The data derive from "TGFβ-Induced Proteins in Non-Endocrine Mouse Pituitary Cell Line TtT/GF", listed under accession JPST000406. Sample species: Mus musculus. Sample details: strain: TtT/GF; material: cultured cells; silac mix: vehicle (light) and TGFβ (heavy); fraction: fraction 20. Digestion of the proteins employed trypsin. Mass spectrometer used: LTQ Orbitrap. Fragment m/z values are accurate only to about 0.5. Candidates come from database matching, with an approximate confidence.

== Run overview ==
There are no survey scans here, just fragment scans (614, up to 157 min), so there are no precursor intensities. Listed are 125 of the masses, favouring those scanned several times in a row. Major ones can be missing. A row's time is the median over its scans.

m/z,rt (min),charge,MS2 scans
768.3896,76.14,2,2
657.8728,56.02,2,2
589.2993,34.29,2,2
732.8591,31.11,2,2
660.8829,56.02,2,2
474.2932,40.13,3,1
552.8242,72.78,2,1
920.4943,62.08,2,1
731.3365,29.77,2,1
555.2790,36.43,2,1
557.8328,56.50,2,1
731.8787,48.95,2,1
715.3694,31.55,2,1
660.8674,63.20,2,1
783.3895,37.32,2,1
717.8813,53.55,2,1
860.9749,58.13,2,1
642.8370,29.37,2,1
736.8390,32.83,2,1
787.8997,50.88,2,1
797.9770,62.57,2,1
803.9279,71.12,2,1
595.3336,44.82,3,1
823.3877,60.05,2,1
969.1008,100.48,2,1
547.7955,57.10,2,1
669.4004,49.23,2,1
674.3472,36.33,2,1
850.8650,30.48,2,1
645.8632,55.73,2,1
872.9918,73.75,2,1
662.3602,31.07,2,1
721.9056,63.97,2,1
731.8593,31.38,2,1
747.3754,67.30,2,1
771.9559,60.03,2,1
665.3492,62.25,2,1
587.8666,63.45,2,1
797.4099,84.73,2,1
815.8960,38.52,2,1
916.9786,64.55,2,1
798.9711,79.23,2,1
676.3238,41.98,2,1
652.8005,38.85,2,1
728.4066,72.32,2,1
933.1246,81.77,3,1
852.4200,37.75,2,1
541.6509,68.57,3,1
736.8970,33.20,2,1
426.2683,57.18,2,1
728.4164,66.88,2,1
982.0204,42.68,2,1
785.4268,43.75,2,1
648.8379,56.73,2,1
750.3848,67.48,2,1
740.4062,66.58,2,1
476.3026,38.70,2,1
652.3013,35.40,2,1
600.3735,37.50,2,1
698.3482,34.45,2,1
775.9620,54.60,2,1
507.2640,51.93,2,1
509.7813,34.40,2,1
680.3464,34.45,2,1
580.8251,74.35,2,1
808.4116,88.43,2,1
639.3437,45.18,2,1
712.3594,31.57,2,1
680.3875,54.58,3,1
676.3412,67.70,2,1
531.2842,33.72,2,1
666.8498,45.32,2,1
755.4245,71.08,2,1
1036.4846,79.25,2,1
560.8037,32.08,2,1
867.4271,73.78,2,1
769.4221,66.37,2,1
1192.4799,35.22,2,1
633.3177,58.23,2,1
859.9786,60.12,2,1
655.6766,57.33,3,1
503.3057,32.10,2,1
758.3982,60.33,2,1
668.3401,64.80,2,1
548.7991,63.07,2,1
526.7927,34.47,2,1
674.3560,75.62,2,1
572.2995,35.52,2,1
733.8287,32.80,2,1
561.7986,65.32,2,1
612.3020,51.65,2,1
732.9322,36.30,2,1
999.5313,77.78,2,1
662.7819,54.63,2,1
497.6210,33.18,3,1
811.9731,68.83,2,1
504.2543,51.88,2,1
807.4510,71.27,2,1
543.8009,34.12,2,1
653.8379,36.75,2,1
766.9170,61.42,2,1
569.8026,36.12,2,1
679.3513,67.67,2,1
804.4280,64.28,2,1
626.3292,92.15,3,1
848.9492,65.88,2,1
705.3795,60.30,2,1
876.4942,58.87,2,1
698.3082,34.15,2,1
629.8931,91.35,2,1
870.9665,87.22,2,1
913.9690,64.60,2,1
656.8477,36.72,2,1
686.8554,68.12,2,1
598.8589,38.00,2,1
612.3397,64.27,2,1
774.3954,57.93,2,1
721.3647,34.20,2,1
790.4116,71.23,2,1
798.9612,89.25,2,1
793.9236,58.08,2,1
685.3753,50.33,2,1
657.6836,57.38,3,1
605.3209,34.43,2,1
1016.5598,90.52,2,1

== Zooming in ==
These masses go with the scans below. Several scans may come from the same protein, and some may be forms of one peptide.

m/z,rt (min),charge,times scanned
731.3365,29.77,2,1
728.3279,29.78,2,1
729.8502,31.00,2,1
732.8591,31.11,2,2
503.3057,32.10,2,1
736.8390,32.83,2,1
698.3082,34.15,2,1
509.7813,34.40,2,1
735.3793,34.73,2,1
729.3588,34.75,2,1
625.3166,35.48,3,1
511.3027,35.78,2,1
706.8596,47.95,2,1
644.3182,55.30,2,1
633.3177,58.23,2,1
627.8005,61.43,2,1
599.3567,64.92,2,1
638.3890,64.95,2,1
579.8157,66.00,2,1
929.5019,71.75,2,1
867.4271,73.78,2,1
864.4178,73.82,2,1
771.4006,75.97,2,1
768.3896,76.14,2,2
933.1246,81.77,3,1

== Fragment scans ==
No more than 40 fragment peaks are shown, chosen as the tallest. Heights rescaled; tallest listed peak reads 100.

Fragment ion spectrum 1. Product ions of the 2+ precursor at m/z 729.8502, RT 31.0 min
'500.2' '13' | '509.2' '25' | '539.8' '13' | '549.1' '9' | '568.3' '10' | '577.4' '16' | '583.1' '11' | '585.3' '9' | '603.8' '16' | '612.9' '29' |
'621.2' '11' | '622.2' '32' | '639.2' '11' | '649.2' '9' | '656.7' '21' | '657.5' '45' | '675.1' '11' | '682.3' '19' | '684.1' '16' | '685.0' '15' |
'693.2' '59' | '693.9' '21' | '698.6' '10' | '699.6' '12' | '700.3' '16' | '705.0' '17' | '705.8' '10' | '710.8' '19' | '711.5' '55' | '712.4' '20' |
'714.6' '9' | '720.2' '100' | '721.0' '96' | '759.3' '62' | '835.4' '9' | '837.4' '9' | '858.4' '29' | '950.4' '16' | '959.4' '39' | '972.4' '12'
Best candidate: YAAGHTVHLSSC[Carbamidomethyl]R, 99%
Identified fragments: 500.2 (b5), 509.2 (y4), 577.4 (y10²⁺), 612.9 (y11²⁺), 622.2 (y5), 682.3 (b7-H2O), 700.3 (b7), 759.3 (y6), 837.4 (b8), 858.4 (y7), 950.4 (b9), 959.4 (y8)

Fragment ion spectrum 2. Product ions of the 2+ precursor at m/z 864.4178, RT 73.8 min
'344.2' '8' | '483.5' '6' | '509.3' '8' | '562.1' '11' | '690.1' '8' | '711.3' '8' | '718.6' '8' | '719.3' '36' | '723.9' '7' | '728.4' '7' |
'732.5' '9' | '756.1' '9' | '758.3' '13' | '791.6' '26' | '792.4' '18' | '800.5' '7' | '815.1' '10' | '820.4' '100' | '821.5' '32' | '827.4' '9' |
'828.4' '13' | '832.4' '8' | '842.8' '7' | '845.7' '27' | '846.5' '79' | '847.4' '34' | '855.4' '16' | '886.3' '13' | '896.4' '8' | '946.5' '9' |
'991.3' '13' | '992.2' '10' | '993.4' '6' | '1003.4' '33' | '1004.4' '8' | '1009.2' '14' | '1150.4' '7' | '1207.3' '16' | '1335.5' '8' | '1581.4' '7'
Best candidate: YTQQGFGNLPIC[Carbamidomethyl]MAK, 99%
Identified fragments: 509.3 (y4), 719.3 (y6), 732.5 (y13²⁺), 832.4 (y7), 855.4 (precursor-H2O²⁺), 896.4 (b8), 946.5 (y8), 991.3 (b9-H2O), 992.2 (b9-H2O+i), 1003.4 (y9), 1004.4 (y9+i), 1009.2 (b9), 1150.4 (y10), 1207.3 (y11), 1335.5 (y12)

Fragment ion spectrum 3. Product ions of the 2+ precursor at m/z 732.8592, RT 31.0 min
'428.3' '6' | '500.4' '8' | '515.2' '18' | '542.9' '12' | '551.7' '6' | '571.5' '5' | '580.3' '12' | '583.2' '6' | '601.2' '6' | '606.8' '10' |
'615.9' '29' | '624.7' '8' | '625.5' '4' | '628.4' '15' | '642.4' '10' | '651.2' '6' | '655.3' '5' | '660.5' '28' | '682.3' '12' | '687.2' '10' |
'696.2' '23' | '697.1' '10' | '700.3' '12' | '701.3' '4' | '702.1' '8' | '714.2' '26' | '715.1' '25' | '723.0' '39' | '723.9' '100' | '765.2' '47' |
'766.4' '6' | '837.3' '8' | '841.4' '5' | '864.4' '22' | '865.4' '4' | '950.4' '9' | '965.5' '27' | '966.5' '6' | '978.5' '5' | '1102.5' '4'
Compared with scan 1, the neutral mass is about 6.02 Da heavier. Recurring here: that scan's b7, b8 and b9. Moved by the same mass: that scan's y4 to 515.2, y5 to 628.4, y6 to 765.2, y7 to 864.4, y8 to 965.5.
Best candidate: YAAGHTVHLSSC[Carbamidomethyl]R[Label:13C(6)], 99%
Identified fragments: 428.3 (y3), 515.2 (y4), 542.9 (y9-H2O²⁺), 551.7 (y9²⁺), 580.3 (y10²⁺), 583.2 (b6-H2O), 601.2 (b6), 606.8 (y11-H2O²⁺), 615.9 (y11²⁺), 628.4 (y5), 642.4 (y12-H2O²⁺), 651.2 (y12²⁺), 682.3 (b7-H2O), 700.3 (b7), 701.3 (b7+i), 723.9 (precursor-H2O²⁺), 765.2 (y6), 766.4 (y6+i), 837.3 (b8), 864.4 (y7), 865.4 (y7+i), 950.4 (b9), 965.5 (y8), 966.5 (y8+i), 1102.5 (y9)

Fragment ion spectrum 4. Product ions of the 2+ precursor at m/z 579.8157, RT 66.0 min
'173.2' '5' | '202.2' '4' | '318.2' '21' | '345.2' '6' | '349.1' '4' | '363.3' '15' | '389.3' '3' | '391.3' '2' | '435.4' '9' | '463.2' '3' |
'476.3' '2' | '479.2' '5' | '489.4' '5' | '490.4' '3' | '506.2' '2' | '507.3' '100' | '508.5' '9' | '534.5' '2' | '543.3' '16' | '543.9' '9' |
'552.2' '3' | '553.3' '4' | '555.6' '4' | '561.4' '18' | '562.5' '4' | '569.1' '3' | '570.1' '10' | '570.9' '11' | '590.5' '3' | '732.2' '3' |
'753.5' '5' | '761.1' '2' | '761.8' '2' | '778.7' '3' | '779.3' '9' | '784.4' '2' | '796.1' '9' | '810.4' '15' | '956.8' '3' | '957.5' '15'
Best candidate: SNFGYNIPLK[Label:13C(6)], 99%
Identified fragments: 202.2 (b2), 345.2 (y3-H2O), 349.1 (b3), 363.3 (y3), 389.3 (b4-NH3), 476.3 (y4), 479.2 (y8²⁺), 552.2 (b5-NH3), 569.1 (b5), 570.9 (precursor-H2O²⁺), 590.5 (y5), 753.5 (y6), 779.3 (b7-NH3), 796.1 (b7), 810.4 (y7), 957.5 (y8)

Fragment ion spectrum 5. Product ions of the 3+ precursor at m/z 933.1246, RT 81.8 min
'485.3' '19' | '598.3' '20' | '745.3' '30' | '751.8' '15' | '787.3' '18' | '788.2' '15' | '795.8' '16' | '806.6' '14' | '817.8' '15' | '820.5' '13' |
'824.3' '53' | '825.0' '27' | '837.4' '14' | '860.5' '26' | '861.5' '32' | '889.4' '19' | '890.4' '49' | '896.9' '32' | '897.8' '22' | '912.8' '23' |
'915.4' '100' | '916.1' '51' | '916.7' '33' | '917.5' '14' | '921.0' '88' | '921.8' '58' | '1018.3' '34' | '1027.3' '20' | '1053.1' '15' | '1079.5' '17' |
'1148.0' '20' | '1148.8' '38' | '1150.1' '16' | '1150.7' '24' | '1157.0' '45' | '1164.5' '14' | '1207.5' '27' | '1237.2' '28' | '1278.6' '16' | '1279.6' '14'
Best candidate: HTGPGILSMANAGPNTNGSQFFIC[Carbamidomethyl]TAK[Label:13C(6)], 99%
Identified fragments: 485.3 (y4), 598.3 (y5), 745.3 (y6), 795.8 (y14²⁺), 817.8 (b17²⁺), 824.3 (y15²⁺), 889.4 (b19²⁺), 916.7 (y17²⁺), 1018.3 (y19²⁺), 1027.3 (b21²⁺), 1079.5 (b11), 1148.0 (b23-H2O²⁺), 1150.7 (b12), 1157.0 (b23²⁺), 1164.5 (y10), 1207.5 (b13), 1237.2 (b24²⁺), 1278.6 (y11), 1279.6 (y11+i)

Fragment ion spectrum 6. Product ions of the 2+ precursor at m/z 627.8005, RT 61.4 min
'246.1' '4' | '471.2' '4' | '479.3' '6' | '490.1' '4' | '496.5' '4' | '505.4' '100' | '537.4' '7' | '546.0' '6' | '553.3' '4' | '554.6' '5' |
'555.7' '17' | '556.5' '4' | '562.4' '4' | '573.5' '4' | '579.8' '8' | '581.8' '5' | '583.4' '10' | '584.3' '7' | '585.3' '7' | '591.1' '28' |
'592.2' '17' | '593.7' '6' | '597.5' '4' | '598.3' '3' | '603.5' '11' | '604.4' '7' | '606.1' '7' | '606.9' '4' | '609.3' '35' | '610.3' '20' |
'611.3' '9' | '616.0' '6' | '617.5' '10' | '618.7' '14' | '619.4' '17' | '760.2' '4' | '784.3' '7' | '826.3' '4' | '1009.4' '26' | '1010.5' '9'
Best candidate: MNPQSAFFQGK, 50%
Identified fragments: 246.1 (b2), 471.2 (b4), 479.3 (y4), 505.4 (y9²⁺), 562.4 (y10²⁺), 609.3 (y5-NH3), 618.7 (precursor-H2O²⁺), 784.3 (y7), 1009.4 (y9), 1010.5 (y9+i)

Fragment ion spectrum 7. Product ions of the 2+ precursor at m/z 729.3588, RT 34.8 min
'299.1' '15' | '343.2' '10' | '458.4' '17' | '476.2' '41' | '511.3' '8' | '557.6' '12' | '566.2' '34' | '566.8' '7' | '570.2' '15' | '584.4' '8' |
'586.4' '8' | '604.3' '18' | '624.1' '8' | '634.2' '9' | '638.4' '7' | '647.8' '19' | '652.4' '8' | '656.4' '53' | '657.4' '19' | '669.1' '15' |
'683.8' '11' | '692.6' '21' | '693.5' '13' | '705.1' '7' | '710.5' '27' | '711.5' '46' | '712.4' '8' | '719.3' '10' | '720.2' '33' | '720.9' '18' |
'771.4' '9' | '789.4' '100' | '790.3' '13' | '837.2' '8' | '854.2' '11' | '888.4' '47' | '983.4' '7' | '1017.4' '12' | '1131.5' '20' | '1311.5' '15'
Best candidate: YYNEVGQKPTMK, 99%
Identified fragments: 299.1 (a2), 476.2 (y4), 566.2 (y10²⁺), 570.2 (b4), 586.4 (y5-H2O), 604.3 (y5), 656.4 (b11²⁺), 720.2 (precursor-H2O²⁺), 771.4 (y7-H2O), 789.4 (y7), 790.3 (y7+i), 837.2 (b7-NH3), 854.2 (b7), 888.4 (y8), 1017.4 (y9), 1131.5 (y10), 1311.5 (b11)

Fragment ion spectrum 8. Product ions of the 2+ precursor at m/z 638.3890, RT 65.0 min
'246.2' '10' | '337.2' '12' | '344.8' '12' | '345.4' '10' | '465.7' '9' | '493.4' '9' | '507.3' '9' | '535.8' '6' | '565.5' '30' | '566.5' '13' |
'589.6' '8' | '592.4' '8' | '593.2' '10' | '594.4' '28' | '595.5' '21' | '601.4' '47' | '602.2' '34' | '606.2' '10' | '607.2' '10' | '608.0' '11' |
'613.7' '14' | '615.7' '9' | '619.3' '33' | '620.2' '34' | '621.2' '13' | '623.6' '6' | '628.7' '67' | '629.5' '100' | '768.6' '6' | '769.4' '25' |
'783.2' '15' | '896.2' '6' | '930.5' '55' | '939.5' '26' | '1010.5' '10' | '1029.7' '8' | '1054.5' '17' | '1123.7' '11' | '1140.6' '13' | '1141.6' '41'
Best candidate: K[Label:13C(6)]SDGIYIINLK[Label:13C(6)], 99%
Identified fragments: 337.2 (b3), 493.4 (y4), 507.3 (b5), 606.2 (y5), 629.5 (precursor-H2O²⁺), 769.4 (y6), 783.2 (b7), 896.2 (b8), 939.5 (y8), 1010.5 (b9), 1054.5 (y9), 1123.7 (b10), 1141.6 (y10)

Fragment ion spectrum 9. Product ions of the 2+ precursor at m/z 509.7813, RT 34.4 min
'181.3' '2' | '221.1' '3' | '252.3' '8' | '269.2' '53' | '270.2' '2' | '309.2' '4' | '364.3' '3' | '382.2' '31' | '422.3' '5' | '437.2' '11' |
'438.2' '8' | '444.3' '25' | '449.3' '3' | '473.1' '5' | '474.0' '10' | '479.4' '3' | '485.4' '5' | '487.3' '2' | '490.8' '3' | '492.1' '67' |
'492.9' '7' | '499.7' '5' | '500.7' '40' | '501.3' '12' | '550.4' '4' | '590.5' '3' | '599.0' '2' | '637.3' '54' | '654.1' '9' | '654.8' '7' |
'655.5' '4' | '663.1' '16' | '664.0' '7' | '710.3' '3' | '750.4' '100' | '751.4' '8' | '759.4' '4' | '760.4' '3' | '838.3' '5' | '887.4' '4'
Best candidate: MHLSQIQR[Label:13C(6)], 99%
Identified fragments: 181.3 (y1), 269.2 (b2), 309.2 (y2), 364.3 (b3-H2O), 382.2 (b3), 422.3 (y3), 444.3 (y7²⁺), 500.7 (precursor-H2O²⁺), 550.4 (y4), 637.3 (y5), 710.3 (b6), 750.4 (y6), 751.4 (y6+i), 838.3 (b7), 887.4 (y7)

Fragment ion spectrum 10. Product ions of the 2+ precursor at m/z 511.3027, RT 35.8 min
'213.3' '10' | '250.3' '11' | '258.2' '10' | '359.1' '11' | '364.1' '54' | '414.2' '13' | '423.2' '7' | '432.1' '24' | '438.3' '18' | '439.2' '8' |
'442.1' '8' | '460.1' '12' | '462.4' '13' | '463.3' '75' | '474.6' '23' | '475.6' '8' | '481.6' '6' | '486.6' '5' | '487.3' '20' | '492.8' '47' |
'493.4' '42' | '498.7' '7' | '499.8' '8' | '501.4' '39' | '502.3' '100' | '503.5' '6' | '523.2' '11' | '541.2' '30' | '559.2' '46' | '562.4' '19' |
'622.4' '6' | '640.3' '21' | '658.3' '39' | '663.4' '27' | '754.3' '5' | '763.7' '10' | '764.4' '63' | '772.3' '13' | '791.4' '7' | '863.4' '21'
Best candidate: SAVTTVVNPK[Label:13C(6)], 99%
Identified fragments: 250.3 (y2), 258.2 (b3), 359.1 (b4), 364.1 (y3), 423.2 (y8-H2O²⁺), 432.1 (y8²⁺ or a5), 442.1 (b5-H2O), 460.1 (b5), 463.3 (y4), 502.3 (precursor-H2O²⁺), 541.2 (b6-H2O), 559.2 (b6), 562.4 (y5), 640.3 (b7-H2O), 658.3 (b7), 663.4 (y6), 754.3 (b8-H2O), 764.4 (y7), 772.3 (b8), 863.4 (y8)

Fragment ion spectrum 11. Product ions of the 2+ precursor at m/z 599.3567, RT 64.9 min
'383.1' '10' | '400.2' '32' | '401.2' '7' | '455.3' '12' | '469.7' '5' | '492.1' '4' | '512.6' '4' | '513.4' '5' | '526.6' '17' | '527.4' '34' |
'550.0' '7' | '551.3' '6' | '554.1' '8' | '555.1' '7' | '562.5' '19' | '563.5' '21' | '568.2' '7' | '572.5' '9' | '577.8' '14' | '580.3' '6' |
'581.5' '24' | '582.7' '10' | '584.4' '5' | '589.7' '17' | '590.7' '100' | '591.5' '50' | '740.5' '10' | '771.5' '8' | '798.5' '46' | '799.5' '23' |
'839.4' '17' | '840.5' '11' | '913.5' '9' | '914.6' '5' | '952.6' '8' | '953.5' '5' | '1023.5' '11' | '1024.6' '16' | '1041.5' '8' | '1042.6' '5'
Best candidate: RQDLLNVLAR, 90%
Identified fragments: 383.1 (b3-NH3), 400.2 (b3), 401.2 (b3+i), 513.4 (b4), 572.5 (y5), 590.7 (precursor-H2O²⁺), 740.5 (b6), 798.5 (y7), 799.5 (y7+i), 839.4 (b7), 840.5 (b7+i), 913.5 (y8), 914.6 (y8+i), 952.6 (b8), 953.5 (b8+i), 1023.5 (b9), 1024.6 (y9-NH3), 1041.5 (y9), 1042.6 (y9+i)

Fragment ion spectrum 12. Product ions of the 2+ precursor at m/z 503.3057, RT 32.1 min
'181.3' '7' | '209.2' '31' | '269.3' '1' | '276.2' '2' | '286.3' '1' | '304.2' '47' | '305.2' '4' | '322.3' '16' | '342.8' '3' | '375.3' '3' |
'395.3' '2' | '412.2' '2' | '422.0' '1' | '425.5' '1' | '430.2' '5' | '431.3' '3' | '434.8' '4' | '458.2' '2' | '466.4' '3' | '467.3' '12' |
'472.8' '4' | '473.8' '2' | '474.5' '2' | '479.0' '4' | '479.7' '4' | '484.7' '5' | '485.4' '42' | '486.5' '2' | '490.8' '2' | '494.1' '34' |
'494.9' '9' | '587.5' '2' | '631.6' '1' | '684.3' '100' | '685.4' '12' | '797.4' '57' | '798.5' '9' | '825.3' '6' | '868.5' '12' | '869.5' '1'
Best candidate: HALPLVGHR[Label:13C(6)], 99%
Identified fragments: 209.2 (b2), 304.2 (b3-H2O), 322.3 (b3), 342.8 (y6²⁺), 375.3 (y3), 434.8 (y8²⁺), 494.1 (precursor-H2O²⁺), 684.3 (y6), 685.4 (y6+i), 797.4 (y7), 798.5 (y7+i), 825.3 (b8), 868.5 (y8), 869.5 (y8+i)

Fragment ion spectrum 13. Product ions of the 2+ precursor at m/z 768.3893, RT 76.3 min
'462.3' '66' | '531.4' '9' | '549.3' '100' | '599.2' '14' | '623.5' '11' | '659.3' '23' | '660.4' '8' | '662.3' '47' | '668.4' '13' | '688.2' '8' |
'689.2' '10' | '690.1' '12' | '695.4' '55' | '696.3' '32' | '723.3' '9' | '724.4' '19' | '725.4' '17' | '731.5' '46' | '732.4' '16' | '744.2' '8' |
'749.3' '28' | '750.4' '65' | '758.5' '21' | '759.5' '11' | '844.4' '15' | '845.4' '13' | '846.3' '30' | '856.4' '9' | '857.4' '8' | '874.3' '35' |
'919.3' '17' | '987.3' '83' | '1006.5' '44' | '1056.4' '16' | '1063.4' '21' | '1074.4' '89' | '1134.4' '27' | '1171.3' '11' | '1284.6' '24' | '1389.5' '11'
Best candidate: GC[Carbamidomethyl]ALQC[Carbamidomethyl]AILSPAFK, 99%
Identified fragments: 462.3 (y4), 549.3 (y5), 662.3 (y6), 690.1 (b6), 744.2 (b7-NH3), 846.3 (y8), 856.4 (b8-H2O), 874.3 (b8), 987.3 (b9), 1006.5 (y9), 1056.4 (b10-H2O), 1074.4 (b10), 1134.4 (y10), 1171.3 (b11), 1389.5 (b13)

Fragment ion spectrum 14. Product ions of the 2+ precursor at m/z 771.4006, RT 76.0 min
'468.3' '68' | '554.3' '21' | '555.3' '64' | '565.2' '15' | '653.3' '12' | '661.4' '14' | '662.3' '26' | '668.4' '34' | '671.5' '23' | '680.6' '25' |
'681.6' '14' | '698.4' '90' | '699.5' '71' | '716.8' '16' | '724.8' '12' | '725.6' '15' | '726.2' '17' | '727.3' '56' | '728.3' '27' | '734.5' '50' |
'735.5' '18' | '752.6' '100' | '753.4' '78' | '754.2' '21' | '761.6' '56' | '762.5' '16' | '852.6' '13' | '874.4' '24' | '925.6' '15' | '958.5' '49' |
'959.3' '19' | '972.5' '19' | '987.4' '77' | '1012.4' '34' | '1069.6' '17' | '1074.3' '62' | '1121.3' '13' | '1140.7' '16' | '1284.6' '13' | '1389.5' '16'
Relative to scan 13, the neutral mass is about 6.02 Da heavier. Shared peaks include scan 13's b8, b9, b10 and b13. Moved by the same mass: that scan's y4 to 468.3, y5 to 555.3, y6 to 668.4, y8 to 852.6, y9 to 1012.4.
Best candidate: GC[Carbamidomethyl]ALQC[Carbamidomethyl]AILSPAFK[Label:13C(6)], 99%
Identified fragments: 468.3 (y4), 555.3 (y5), 662.3 (a6), 668.4 (y6), 852.6 (y8), 874.4 (b8), 987.4 (b9), 1012.4 (y9), 1074.3 (b10), 1140.7 (y10), 1389.5 (b13)

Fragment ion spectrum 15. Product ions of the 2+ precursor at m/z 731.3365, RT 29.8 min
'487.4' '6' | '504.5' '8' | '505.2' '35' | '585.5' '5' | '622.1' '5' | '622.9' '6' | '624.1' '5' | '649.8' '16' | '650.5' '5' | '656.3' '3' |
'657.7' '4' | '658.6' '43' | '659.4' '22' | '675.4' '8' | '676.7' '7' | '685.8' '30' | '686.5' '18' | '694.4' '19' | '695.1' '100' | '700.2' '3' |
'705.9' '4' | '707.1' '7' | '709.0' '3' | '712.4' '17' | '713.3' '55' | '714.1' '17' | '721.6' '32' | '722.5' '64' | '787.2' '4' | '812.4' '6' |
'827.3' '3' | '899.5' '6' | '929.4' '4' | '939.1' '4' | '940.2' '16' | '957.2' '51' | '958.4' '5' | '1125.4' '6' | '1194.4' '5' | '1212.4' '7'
Best candidate: C[Carbamidomethyl]NC[Carbamidomethyl]QSHGIPASPK[Label:13C(6)], 99%
Identified fragments: 505.2 (y5), 622.1 (a5), 675.4 (y7), 722.5 (precursor-H2O²⁺), 787.2 (b6), 812.4 (y8), 827.3 (b7-NH3), 899.5 (y9), 929.4 (a8), 940.2 (b8-NH3), 957.2 (b8), 958.4 (b8+i), 1125.4 (b10), 1194.4 (b11-H2O), 1212.4 (b11)

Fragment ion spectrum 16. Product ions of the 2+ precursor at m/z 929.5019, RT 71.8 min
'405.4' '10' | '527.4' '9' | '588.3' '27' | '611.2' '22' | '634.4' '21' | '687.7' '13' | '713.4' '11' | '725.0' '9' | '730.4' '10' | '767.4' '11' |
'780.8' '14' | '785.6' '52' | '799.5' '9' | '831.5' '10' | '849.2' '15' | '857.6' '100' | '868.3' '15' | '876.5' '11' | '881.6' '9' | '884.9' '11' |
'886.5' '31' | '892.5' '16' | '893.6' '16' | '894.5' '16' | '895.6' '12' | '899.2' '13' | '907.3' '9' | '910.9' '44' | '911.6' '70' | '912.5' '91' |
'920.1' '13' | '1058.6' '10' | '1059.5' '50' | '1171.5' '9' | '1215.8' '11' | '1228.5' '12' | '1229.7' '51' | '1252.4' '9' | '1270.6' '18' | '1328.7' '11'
Best candidate: SGLGSQVGLMPGSVGPVGPR[Label:13C(6)], 90%
Identified fragments: 588.3 (y6), 799.5 (b9), 831.5 (y9), 857.6 (y18²⁺), 912.5 (b10-H2O), 1059.5 (y11), 1171.5 (b13), 1229.7 (y13), 1270.6 (b14), 1328.7 (y14)

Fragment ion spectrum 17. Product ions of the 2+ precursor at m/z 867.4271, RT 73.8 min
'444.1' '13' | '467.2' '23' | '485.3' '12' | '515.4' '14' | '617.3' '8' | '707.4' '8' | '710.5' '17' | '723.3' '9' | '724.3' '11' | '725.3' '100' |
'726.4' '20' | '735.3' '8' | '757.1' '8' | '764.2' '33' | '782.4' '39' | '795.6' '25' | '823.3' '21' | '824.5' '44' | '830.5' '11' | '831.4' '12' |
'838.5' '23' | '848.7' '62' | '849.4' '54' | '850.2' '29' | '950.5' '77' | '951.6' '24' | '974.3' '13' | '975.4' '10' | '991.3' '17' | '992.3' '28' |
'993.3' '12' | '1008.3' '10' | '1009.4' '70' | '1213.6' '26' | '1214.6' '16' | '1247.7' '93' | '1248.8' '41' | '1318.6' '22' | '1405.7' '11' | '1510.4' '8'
Against scan 2, this peptide measures about 6.02 Da heavier. Shifted by that mass, divided by the ion's charge: scan 2's y4 to 515.4, y7 to 838.5, y11 to 1213.6, y13²⁺ to 735.3.
Best candidate: YTQQGFGNLPIC[Carbamidomethyl]MAK[Label:13C(6)], 99%
Identified fragments: 515.4 (y4), 707.4 (y6-H2O or b6-H2O), 725.3 (y6 or b6), 735.3 (y13²⁺), 782.4 (b7), 838.5 (y7), 1009.4 (y9 or b9), 1213.6 (y11), 1214.6 (y11+i)

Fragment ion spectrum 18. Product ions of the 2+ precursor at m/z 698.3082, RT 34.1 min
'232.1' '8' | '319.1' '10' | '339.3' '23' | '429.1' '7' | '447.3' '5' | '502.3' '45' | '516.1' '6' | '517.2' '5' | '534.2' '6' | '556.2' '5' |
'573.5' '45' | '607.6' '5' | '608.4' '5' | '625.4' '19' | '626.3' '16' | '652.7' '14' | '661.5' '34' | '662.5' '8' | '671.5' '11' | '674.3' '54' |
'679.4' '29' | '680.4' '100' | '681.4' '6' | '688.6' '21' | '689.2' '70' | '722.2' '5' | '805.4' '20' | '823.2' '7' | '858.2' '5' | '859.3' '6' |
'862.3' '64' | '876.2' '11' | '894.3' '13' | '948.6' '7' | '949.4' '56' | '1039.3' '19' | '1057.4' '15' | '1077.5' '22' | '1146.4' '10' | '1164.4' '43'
Best candidate: C[Carbamidomethyl]ASQSGMTAYGTR[Label:13C(6)], 99%
Identified fragments: 232.1 (b2), 319.1 (b3), 339.3 (y3), 429.1 (b4-H2O), 447.3 (b4), 502.3 (y4), 516.1 (b5-H2O), 534.2 (b5), 556.2 (y5-NH3), 573.5 (y5), 674.3 (y6), 689.2 (precursor-H2O²⁺), 722.2 (b7), 805.4 (y7), 823.2 (b8), 862.3 (y8), 876.2 (b9-H2O), 894.3 (b9), 949.4 (y9), 1039.3 (b10-H2O), 1057.4 (b10), 1077.5 (y10), 1146.4 (y11-H2O), 1164.4 (y11)

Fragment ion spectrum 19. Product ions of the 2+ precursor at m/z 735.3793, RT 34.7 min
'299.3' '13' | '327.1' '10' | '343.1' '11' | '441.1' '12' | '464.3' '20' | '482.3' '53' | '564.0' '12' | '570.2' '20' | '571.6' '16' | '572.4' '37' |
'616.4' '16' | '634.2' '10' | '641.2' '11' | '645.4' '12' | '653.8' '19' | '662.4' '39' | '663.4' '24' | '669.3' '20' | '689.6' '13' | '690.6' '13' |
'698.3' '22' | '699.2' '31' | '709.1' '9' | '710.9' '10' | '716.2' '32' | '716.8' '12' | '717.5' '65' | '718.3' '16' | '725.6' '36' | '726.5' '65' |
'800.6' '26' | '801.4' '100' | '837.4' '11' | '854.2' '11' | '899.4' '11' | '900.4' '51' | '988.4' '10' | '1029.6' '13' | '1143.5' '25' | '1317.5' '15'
Relative to scan 7, the neutral mass is about 12.04 Da heavier. Recurring here: that scan's b4 and b7. Shifted by that mass: that scan's y5 to 616.4, y7 to 801.4, y8 to 900.4, y9 to 1029.6, y10 to 1143.5.
Best candidate: YYNEVGQK[Label:13C(6)]PTMK[Label:13C(6)], 99%
Identified fragments: 299.3 (a2), 327.1 (b2), 441.1 (b3), 464.3 (y4-H2O), 482.3 (y4), 570.2 (b4), 572.4 (y10²⁺), 616.4 (y5), 641.2 (a5), 653.8 (y11²⁺), 669.3 (b5), 698.3 (a6), 709.1 (b6-NH3), 726.5 (precursor-H2O²⁺), 801.4 (y7), 837.4 (b7-NH3), 854.2 (b7), 900.4 (y8), 988.4 (b8), 1029.6 (y9), 1143.5 (y10), 1317.5 (b11)

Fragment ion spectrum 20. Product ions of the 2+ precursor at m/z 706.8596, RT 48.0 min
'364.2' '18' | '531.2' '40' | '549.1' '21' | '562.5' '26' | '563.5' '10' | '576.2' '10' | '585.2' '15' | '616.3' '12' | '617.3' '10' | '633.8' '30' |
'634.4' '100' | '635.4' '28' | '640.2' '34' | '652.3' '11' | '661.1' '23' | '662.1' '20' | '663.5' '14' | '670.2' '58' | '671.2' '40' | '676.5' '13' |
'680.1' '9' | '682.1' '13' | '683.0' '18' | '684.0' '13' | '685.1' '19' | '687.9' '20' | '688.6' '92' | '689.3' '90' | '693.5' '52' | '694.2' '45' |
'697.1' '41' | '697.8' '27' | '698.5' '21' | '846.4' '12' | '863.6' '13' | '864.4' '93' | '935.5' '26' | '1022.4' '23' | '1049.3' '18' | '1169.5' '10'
Best candidate: GSVFSAPSASGTPNK[Label:13C(6)], 99%
Identified fragments: 364.2 (y3), 531.2 (b6-H2O), 549.1 (b6), 585.2 (y12²⁺), 680.1 (y7), 846.4 (y9-H2O), 864.4 (y9), 935.5 (y10), 1022.4 (y11), 1049.3 (b12), 1169.5 (y12)

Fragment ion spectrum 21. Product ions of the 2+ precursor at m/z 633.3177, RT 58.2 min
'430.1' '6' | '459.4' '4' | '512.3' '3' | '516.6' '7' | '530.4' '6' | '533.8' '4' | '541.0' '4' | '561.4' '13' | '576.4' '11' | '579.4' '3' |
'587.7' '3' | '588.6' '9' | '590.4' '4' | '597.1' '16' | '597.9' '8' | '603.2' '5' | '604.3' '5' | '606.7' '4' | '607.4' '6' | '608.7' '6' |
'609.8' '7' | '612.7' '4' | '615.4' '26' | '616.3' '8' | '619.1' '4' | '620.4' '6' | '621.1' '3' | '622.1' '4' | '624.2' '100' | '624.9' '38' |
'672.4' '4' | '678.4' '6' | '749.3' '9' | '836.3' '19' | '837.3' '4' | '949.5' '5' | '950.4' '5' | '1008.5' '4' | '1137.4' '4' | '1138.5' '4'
Best candidate: QGMISAAQYYK[Label:13C(6)], 99%
Identified fragments: 430.1 (b4), 541.0 (y9²⁺), 588.6 (b6), 607.4 (y4), 624.2 (precursor-H2O²⁺), 678.4 (y5), 749.3 (y6), 836.3 (y7), 837.3 (y7+i), 949.5 (y8), 1137.4 (y10), 1138.5 (y10+i)

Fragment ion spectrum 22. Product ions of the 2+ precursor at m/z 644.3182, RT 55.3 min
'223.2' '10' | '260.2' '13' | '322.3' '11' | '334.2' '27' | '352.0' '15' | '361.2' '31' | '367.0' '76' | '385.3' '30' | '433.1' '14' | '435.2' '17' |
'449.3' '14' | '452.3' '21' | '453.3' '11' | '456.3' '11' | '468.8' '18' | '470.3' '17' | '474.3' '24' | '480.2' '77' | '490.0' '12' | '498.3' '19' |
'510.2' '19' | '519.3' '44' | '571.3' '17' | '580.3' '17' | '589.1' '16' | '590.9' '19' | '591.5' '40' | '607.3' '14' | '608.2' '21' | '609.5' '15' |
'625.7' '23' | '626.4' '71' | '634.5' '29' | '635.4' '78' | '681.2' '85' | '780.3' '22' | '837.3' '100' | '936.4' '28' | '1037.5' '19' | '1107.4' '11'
Best candidate: SYTVGVTMMHR[Label:13C(6)], 99%
Identified fragments: 223.2 (a2), 334.2 (b3-H2O), 352.0 (b3), 433.1 (b4-H2O), 468.8 (y8²⁺), 510.2 (y9-H2O²⁺), 519.3 (y9²⁺), 580.3 (y4), 589.1 (b6-H2O), 607.3 (b6), 635.4 (precursor-H2O²⁺), 681.2 (y5), 780.3 (y6), 837.3 (y7), 936.4 (y8), 1037.5 (y9), 1107.4 (b10)

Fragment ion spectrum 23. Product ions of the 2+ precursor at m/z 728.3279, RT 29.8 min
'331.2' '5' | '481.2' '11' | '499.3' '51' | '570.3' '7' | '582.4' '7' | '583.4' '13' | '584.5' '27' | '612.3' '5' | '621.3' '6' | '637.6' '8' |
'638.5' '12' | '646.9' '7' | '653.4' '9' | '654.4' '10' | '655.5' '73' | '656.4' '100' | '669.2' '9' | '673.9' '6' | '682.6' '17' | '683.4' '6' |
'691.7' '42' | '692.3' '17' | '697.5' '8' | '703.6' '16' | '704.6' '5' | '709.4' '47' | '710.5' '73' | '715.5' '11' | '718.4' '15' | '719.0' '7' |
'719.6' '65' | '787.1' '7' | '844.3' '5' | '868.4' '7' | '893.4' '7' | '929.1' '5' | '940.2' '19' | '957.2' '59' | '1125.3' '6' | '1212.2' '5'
Against scan 15, the neutral mass is about 6.02 Da lighter. Shared peaks include scan 15's b6, b8, b10 and b11. Shifted by that mass: scan 15's y5 to 499.3, y7 to 669.2, y9 to 893.4.
Best candidate: C[Carbamidomethyl]NC[Carbamidomethyl]QSHGIPASPK, 99%
Identified fragments: 331.2 (y3), 481.2 (y5-H2O), 499.3 (y5), 582.4 (y11-H2O²⁺), 612.3 (y6), 655.5 (b12²⁺), 669.2 (y7), 719.6 (precursor-H2O²⁺), 787.1 (b6), 844.3 (b7), 893.4 (y9), 940.2 (b8-NH3), 957.2 (b8), 1125.3 (b10), 1212.2 (b11)

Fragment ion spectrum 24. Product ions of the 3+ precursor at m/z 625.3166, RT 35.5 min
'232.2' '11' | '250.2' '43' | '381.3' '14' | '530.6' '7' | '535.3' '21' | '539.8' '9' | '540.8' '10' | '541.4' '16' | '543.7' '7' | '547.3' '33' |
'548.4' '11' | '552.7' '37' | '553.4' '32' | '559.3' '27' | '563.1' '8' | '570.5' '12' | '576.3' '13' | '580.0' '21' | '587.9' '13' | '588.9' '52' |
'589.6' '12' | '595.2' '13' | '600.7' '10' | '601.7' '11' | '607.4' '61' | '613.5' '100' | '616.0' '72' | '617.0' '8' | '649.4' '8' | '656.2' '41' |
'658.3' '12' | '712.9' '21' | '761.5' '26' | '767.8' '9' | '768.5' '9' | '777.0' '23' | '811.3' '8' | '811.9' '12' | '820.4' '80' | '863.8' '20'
Best candidate: FSSQIHNNGQSDFR[Label:13C(6)]PK[Label:13C(6)], 99%
Identified fragments: 232.2 (y2-H2O), 250.2 (y2), 381.3 (y6²⁺), 530.6 (y9²⁺), 535.3 (a5), 541.4 (y4-H2O or y14-H2O³⁺), 547.3 (y14³⁺), 559.3 (y4), 563.1 (b5), 587.9 (y10²⁺), 600.7 (b11²⁺), 649.4 (b12-H2O²⁺), 656.2 (y11²⁺), 658.3 (b12²⁺), 712.9 (y12²⁺), 761.5 (y6), 777.0 (y13²⁺), 811.3 (y14-H2O²⁺), 820.4 (y14²⁺), 863.8 (y15²⁺)

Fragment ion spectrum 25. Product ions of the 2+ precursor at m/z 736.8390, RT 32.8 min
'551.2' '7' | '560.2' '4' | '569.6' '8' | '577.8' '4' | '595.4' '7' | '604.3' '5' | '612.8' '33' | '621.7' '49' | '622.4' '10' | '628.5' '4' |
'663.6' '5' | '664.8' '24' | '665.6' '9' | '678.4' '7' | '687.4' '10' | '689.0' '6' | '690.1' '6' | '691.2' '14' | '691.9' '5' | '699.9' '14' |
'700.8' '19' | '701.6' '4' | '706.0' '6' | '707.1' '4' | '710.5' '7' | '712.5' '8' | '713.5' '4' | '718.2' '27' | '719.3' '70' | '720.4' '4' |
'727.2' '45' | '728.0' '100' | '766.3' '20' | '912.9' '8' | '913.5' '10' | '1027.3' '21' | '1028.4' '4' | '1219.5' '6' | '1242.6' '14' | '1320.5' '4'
Best candidate: VMSQNFTNC[Carbamidomethyl]HTK[Label:13C(6)], 99%
Identified fragments: 551.2 (y4), 560.2 (b5), 612.8 (y10-H2O²⁺), 621.7 (y10²⁺), 687.4 (y11²⁺), 728.0 (precursor-H2O²⁺), 766.3 (y6), 913.5 (y7), 1027.3 (y8), 1028.4 (y8+i), 1219.5 (b10), 1242.6 (y10), 1320.5 (b11)

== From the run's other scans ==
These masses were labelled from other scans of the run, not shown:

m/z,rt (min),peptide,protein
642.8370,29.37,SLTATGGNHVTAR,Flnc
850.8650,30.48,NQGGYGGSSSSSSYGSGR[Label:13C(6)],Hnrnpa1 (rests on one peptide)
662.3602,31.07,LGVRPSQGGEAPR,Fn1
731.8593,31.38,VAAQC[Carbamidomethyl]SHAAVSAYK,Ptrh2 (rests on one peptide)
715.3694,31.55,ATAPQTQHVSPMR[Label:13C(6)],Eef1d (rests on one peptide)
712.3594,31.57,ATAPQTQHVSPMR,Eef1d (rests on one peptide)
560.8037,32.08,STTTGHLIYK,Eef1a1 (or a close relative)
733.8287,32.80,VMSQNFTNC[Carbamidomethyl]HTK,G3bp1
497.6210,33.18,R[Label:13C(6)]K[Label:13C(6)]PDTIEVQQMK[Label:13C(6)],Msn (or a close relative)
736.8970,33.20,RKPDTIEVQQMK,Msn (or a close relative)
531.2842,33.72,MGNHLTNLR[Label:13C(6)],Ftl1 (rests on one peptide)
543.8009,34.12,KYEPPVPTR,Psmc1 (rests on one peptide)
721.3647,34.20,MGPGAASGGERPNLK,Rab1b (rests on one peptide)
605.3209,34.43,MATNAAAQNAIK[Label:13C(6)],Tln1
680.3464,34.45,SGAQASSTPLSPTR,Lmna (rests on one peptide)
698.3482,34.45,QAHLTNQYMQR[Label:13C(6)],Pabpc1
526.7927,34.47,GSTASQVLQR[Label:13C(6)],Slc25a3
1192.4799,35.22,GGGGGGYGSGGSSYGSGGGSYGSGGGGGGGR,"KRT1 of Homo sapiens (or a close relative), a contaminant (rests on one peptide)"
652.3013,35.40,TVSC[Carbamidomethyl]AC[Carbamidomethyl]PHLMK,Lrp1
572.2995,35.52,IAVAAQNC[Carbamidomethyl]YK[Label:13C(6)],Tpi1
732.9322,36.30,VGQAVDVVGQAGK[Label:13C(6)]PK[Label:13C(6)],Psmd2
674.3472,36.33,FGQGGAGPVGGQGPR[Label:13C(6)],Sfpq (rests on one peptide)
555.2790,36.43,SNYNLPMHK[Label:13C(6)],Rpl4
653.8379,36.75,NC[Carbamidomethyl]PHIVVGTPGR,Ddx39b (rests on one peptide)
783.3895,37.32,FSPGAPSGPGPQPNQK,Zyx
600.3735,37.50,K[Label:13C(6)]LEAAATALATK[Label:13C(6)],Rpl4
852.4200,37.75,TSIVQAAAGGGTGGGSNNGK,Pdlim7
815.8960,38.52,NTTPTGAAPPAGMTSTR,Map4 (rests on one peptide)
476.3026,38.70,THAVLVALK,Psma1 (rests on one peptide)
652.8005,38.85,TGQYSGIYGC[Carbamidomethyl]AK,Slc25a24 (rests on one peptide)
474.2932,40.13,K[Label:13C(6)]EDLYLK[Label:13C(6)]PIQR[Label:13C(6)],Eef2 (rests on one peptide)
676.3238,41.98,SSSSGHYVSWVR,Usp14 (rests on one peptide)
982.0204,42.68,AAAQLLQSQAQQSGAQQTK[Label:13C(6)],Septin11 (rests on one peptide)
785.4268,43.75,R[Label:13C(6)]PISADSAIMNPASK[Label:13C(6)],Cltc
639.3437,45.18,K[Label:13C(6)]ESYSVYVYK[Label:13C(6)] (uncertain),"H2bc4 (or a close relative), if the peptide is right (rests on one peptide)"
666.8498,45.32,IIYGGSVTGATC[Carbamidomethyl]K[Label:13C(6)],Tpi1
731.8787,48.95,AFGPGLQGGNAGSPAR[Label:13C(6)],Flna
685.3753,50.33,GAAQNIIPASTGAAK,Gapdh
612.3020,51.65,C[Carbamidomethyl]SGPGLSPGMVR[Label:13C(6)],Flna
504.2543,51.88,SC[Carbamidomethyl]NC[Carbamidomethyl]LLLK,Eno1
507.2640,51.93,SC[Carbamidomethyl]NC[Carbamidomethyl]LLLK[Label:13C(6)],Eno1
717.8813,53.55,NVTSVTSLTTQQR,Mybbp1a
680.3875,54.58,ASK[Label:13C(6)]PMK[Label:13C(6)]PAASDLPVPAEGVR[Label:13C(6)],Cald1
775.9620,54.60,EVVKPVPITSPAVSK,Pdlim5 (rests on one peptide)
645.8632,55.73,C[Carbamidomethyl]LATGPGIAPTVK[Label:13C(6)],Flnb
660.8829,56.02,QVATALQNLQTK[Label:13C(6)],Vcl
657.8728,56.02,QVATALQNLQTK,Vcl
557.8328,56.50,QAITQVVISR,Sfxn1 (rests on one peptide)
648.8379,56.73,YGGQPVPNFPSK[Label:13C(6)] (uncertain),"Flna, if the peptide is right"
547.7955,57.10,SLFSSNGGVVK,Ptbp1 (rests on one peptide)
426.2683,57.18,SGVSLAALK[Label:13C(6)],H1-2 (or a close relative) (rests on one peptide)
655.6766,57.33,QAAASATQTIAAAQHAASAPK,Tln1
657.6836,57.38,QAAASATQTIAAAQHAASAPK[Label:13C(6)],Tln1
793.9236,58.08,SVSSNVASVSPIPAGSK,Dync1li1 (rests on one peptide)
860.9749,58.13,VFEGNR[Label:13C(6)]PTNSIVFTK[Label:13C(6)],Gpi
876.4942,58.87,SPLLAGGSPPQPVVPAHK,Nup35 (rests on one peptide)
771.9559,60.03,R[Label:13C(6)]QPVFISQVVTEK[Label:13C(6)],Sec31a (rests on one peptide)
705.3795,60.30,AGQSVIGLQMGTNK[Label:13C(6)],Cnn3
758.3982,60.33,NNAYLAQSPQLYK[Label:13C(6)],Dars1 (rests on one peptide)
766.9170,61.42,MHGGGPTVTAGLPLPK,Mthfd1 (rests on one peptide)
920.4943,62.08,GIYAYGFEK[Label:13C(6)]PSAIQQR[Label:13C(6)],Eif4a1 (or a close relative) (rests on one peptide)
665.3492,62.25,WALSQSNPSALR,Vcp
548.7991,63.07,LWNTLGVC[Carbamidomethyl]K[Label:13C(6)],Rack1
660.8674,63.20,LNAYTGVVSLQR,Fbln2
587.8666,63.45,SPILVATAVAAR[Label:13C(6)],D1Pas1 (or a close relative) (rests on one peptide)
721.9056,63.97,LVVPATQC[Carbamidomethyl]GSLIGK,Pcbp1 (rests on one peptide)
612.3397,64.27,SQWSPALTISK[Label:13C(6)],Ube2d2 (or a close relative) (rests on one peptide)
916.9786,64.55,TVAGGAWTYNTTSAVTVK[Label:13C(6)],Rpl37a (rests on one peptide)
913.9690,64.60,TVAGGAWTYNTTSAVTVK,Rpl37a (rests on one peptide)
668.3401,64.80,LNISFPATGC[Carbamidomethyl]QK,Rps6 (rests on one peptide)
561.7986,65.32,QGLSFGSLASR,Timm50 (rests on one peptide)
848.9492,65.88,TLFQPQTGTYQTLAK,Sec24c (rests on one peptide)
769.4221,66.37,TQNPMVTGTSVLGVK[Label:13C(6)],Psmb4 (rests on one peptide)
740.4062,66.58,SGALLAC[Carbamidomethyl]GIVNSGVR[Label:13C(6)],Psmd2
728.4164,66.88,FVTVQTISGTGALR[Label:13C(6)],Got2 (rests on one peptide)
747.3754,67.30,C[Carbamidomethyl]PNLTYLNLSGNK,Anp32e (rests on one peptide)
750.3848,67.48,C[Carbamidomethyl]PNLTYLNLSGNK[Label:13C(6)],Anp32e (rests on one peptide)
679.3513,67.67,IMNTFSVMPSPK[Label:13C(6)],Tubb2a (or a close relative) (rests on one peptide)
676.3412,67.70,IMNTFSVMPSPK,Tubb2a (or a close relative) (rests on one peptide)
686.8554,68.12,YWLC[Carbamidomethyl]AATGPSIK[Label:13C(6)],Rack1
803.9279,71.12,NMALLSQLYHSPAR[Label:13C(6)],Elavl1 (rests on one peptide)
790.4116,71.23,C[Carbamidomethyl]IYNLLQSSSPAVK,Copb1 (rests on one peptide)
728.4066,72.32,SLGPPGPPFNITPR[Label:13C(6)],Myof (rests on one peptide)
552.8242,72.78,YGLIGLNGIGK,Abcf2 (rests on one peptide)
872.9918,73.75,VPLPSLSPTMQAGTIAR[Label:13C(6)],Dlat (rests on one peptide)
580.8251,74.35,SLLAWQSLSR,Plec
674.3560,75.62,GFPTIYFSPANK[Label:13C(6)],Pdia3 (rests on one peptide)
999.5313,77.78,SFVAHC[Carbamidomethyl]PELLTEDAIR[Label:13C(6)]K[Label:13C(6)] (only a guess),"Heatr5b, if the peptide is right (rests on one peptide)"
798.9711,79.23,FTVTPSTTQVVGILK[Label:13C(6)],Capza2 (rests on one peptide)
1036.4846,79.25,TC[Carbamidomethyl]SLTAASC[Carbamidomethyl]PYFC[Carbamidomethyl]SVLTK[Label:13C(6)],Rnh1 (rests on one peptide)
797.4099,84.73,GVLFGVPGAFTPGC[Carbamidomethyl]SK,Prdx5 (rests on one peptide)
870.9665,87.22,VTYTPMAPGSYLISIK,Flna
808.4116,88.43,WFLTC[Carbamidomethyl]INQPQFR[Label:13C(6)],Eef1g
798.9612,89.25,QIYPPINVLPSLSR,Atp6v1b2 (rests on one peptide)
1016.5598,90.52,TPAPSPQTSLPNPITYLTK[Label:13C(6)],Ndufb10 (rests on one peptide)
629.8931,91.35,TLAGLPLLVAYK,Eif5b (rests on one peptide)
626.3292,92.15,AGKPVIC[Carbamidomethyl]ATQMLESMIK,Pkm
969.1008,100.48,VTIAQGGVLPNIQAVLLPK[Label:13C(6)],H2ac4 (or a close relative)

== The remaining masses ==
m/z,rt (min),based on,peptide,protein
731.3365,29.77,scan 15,C[Carbamidomethyl]NC[Carbamidomethyl]QSHGIPASPK[Label:13C(6)],Itgb1
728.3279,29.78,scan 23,C[Carbamidomethyl]NC[Carbamidomethyl]QSHGIPASPK,Itgb1
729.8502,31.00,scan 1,YAAGHTVHLSSC[Carbamidomethyl]R,Fbln2
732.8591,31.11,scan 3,YAAGHTVHLSSC[Carbamidomethyl]R[Label:13C(6)],Fbln2
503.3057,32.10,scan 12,HALPLVGHR[Label:13C(6)],Pdia4
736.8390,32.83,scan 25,VMSQNFTNC[Carbamidomethyl]HTK[Label:13C(6)],G3bp1
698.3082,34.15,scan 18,C[Carbamidomethyl]ASQSGMTAYGTR[Label:13C(6)],Cnn2
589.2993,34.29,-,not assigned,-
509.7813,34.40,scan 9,MHLSQIQR[Label:13C(6)],Eif3a
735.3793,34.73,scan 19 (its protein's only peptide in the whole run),YYNEVGQK[Label:13C(6)]PTMK[Label:13C(6)],Fech (rests on one peptide)
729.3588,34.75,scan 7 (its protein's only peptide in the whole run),YYNEVGQKPTMK,Fech (rests on one peptide)
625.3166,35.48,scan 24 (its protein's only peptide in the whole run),FSSQIHNNGQSDFR[Label:13C(6)]PK[Label:13C(6)],Loxl2 (rests on one peptide)
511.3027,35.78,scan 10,SAVTTVVNPK[Label:13C(6)],Itgb1
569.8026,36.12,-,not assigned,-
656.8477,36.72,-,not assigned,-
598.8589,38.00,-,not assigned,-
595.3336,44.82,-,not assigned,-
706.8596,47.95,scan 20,GSVFSAPSASGTPNK[Label:13C(6)],Cald1
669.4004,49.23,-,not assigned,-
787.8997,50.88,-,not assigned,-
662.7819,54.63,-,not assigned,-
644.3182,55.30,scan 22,SYTVGVTMMHR[Label:13C(6)],Serpinh1
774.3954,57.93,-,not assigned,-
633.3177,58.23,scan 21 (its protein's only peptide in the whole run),QGMISAAQYYK[Label:13C(6)],Znf598 (rests on one peptide)
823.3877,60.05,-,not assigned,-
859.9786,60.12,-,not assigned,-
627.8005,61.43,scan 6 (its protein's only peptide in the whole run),MNPQSAFFQGK (only a guess),"Scp2, if the peptide is right (rests on one peptide)"
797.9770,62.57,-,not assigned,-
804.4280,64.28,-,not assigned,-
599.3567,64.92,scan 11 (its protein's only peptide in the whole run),RQDLLNVLAR,Ccdc47 (rests on one peptide)
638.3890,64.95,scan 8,K[Label:13C(6)]SDGIYIINLK[Label:13C(6)],Rpsa
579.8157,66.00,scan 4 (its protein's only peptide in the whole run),SNFGYNIPLK[Label:13C(6)],Psma3 (rests on one peptide)
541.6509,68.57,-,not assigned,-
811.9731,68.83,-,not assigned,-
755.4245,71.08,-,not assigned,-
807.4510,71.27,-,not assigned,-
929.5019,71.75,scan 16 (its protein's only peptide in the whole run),SGLGSQVGLMPGSVGPVGPR[Label:13C(6)],Col5a2 (rests on one peptide)
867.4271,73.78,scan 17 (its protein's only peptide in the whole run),YTQQGFGNLPIC[Carbamidomethyl]MAK[Label:13C(6)],Mthfd1l (rests on one peptide)
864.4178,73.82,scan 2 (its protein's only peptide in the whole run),YTQQGFGNLPIC[Carbamidomethyl]MAK,Mthfd1l (rests on one peptide)
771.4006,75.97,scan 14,GC[Carbamidomethyl]ALQC[Carbamidomethyl]AILSPAFK[Label:13C(6)],Hsph1 (or a close relative)
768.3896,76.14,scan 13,GC[Carbamidomethyl]ALQC[Carbamidomethyl]AILSPAFK,Hsph1 (or a close relative)
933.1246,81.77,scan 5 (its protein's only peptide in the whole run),HTGPGILSMANAGPNTNGSQFFIC[Carbamidomethyl]TAK[Label:13C(6)],Ppia (rests on one peptide)

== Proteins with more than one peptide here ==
- Scans 10, 15 and 23: 2 peptides of Integrin beta-1 (Itgb1, P09055). These scans cover residues 464-476 and 785-794 of its 798 residues.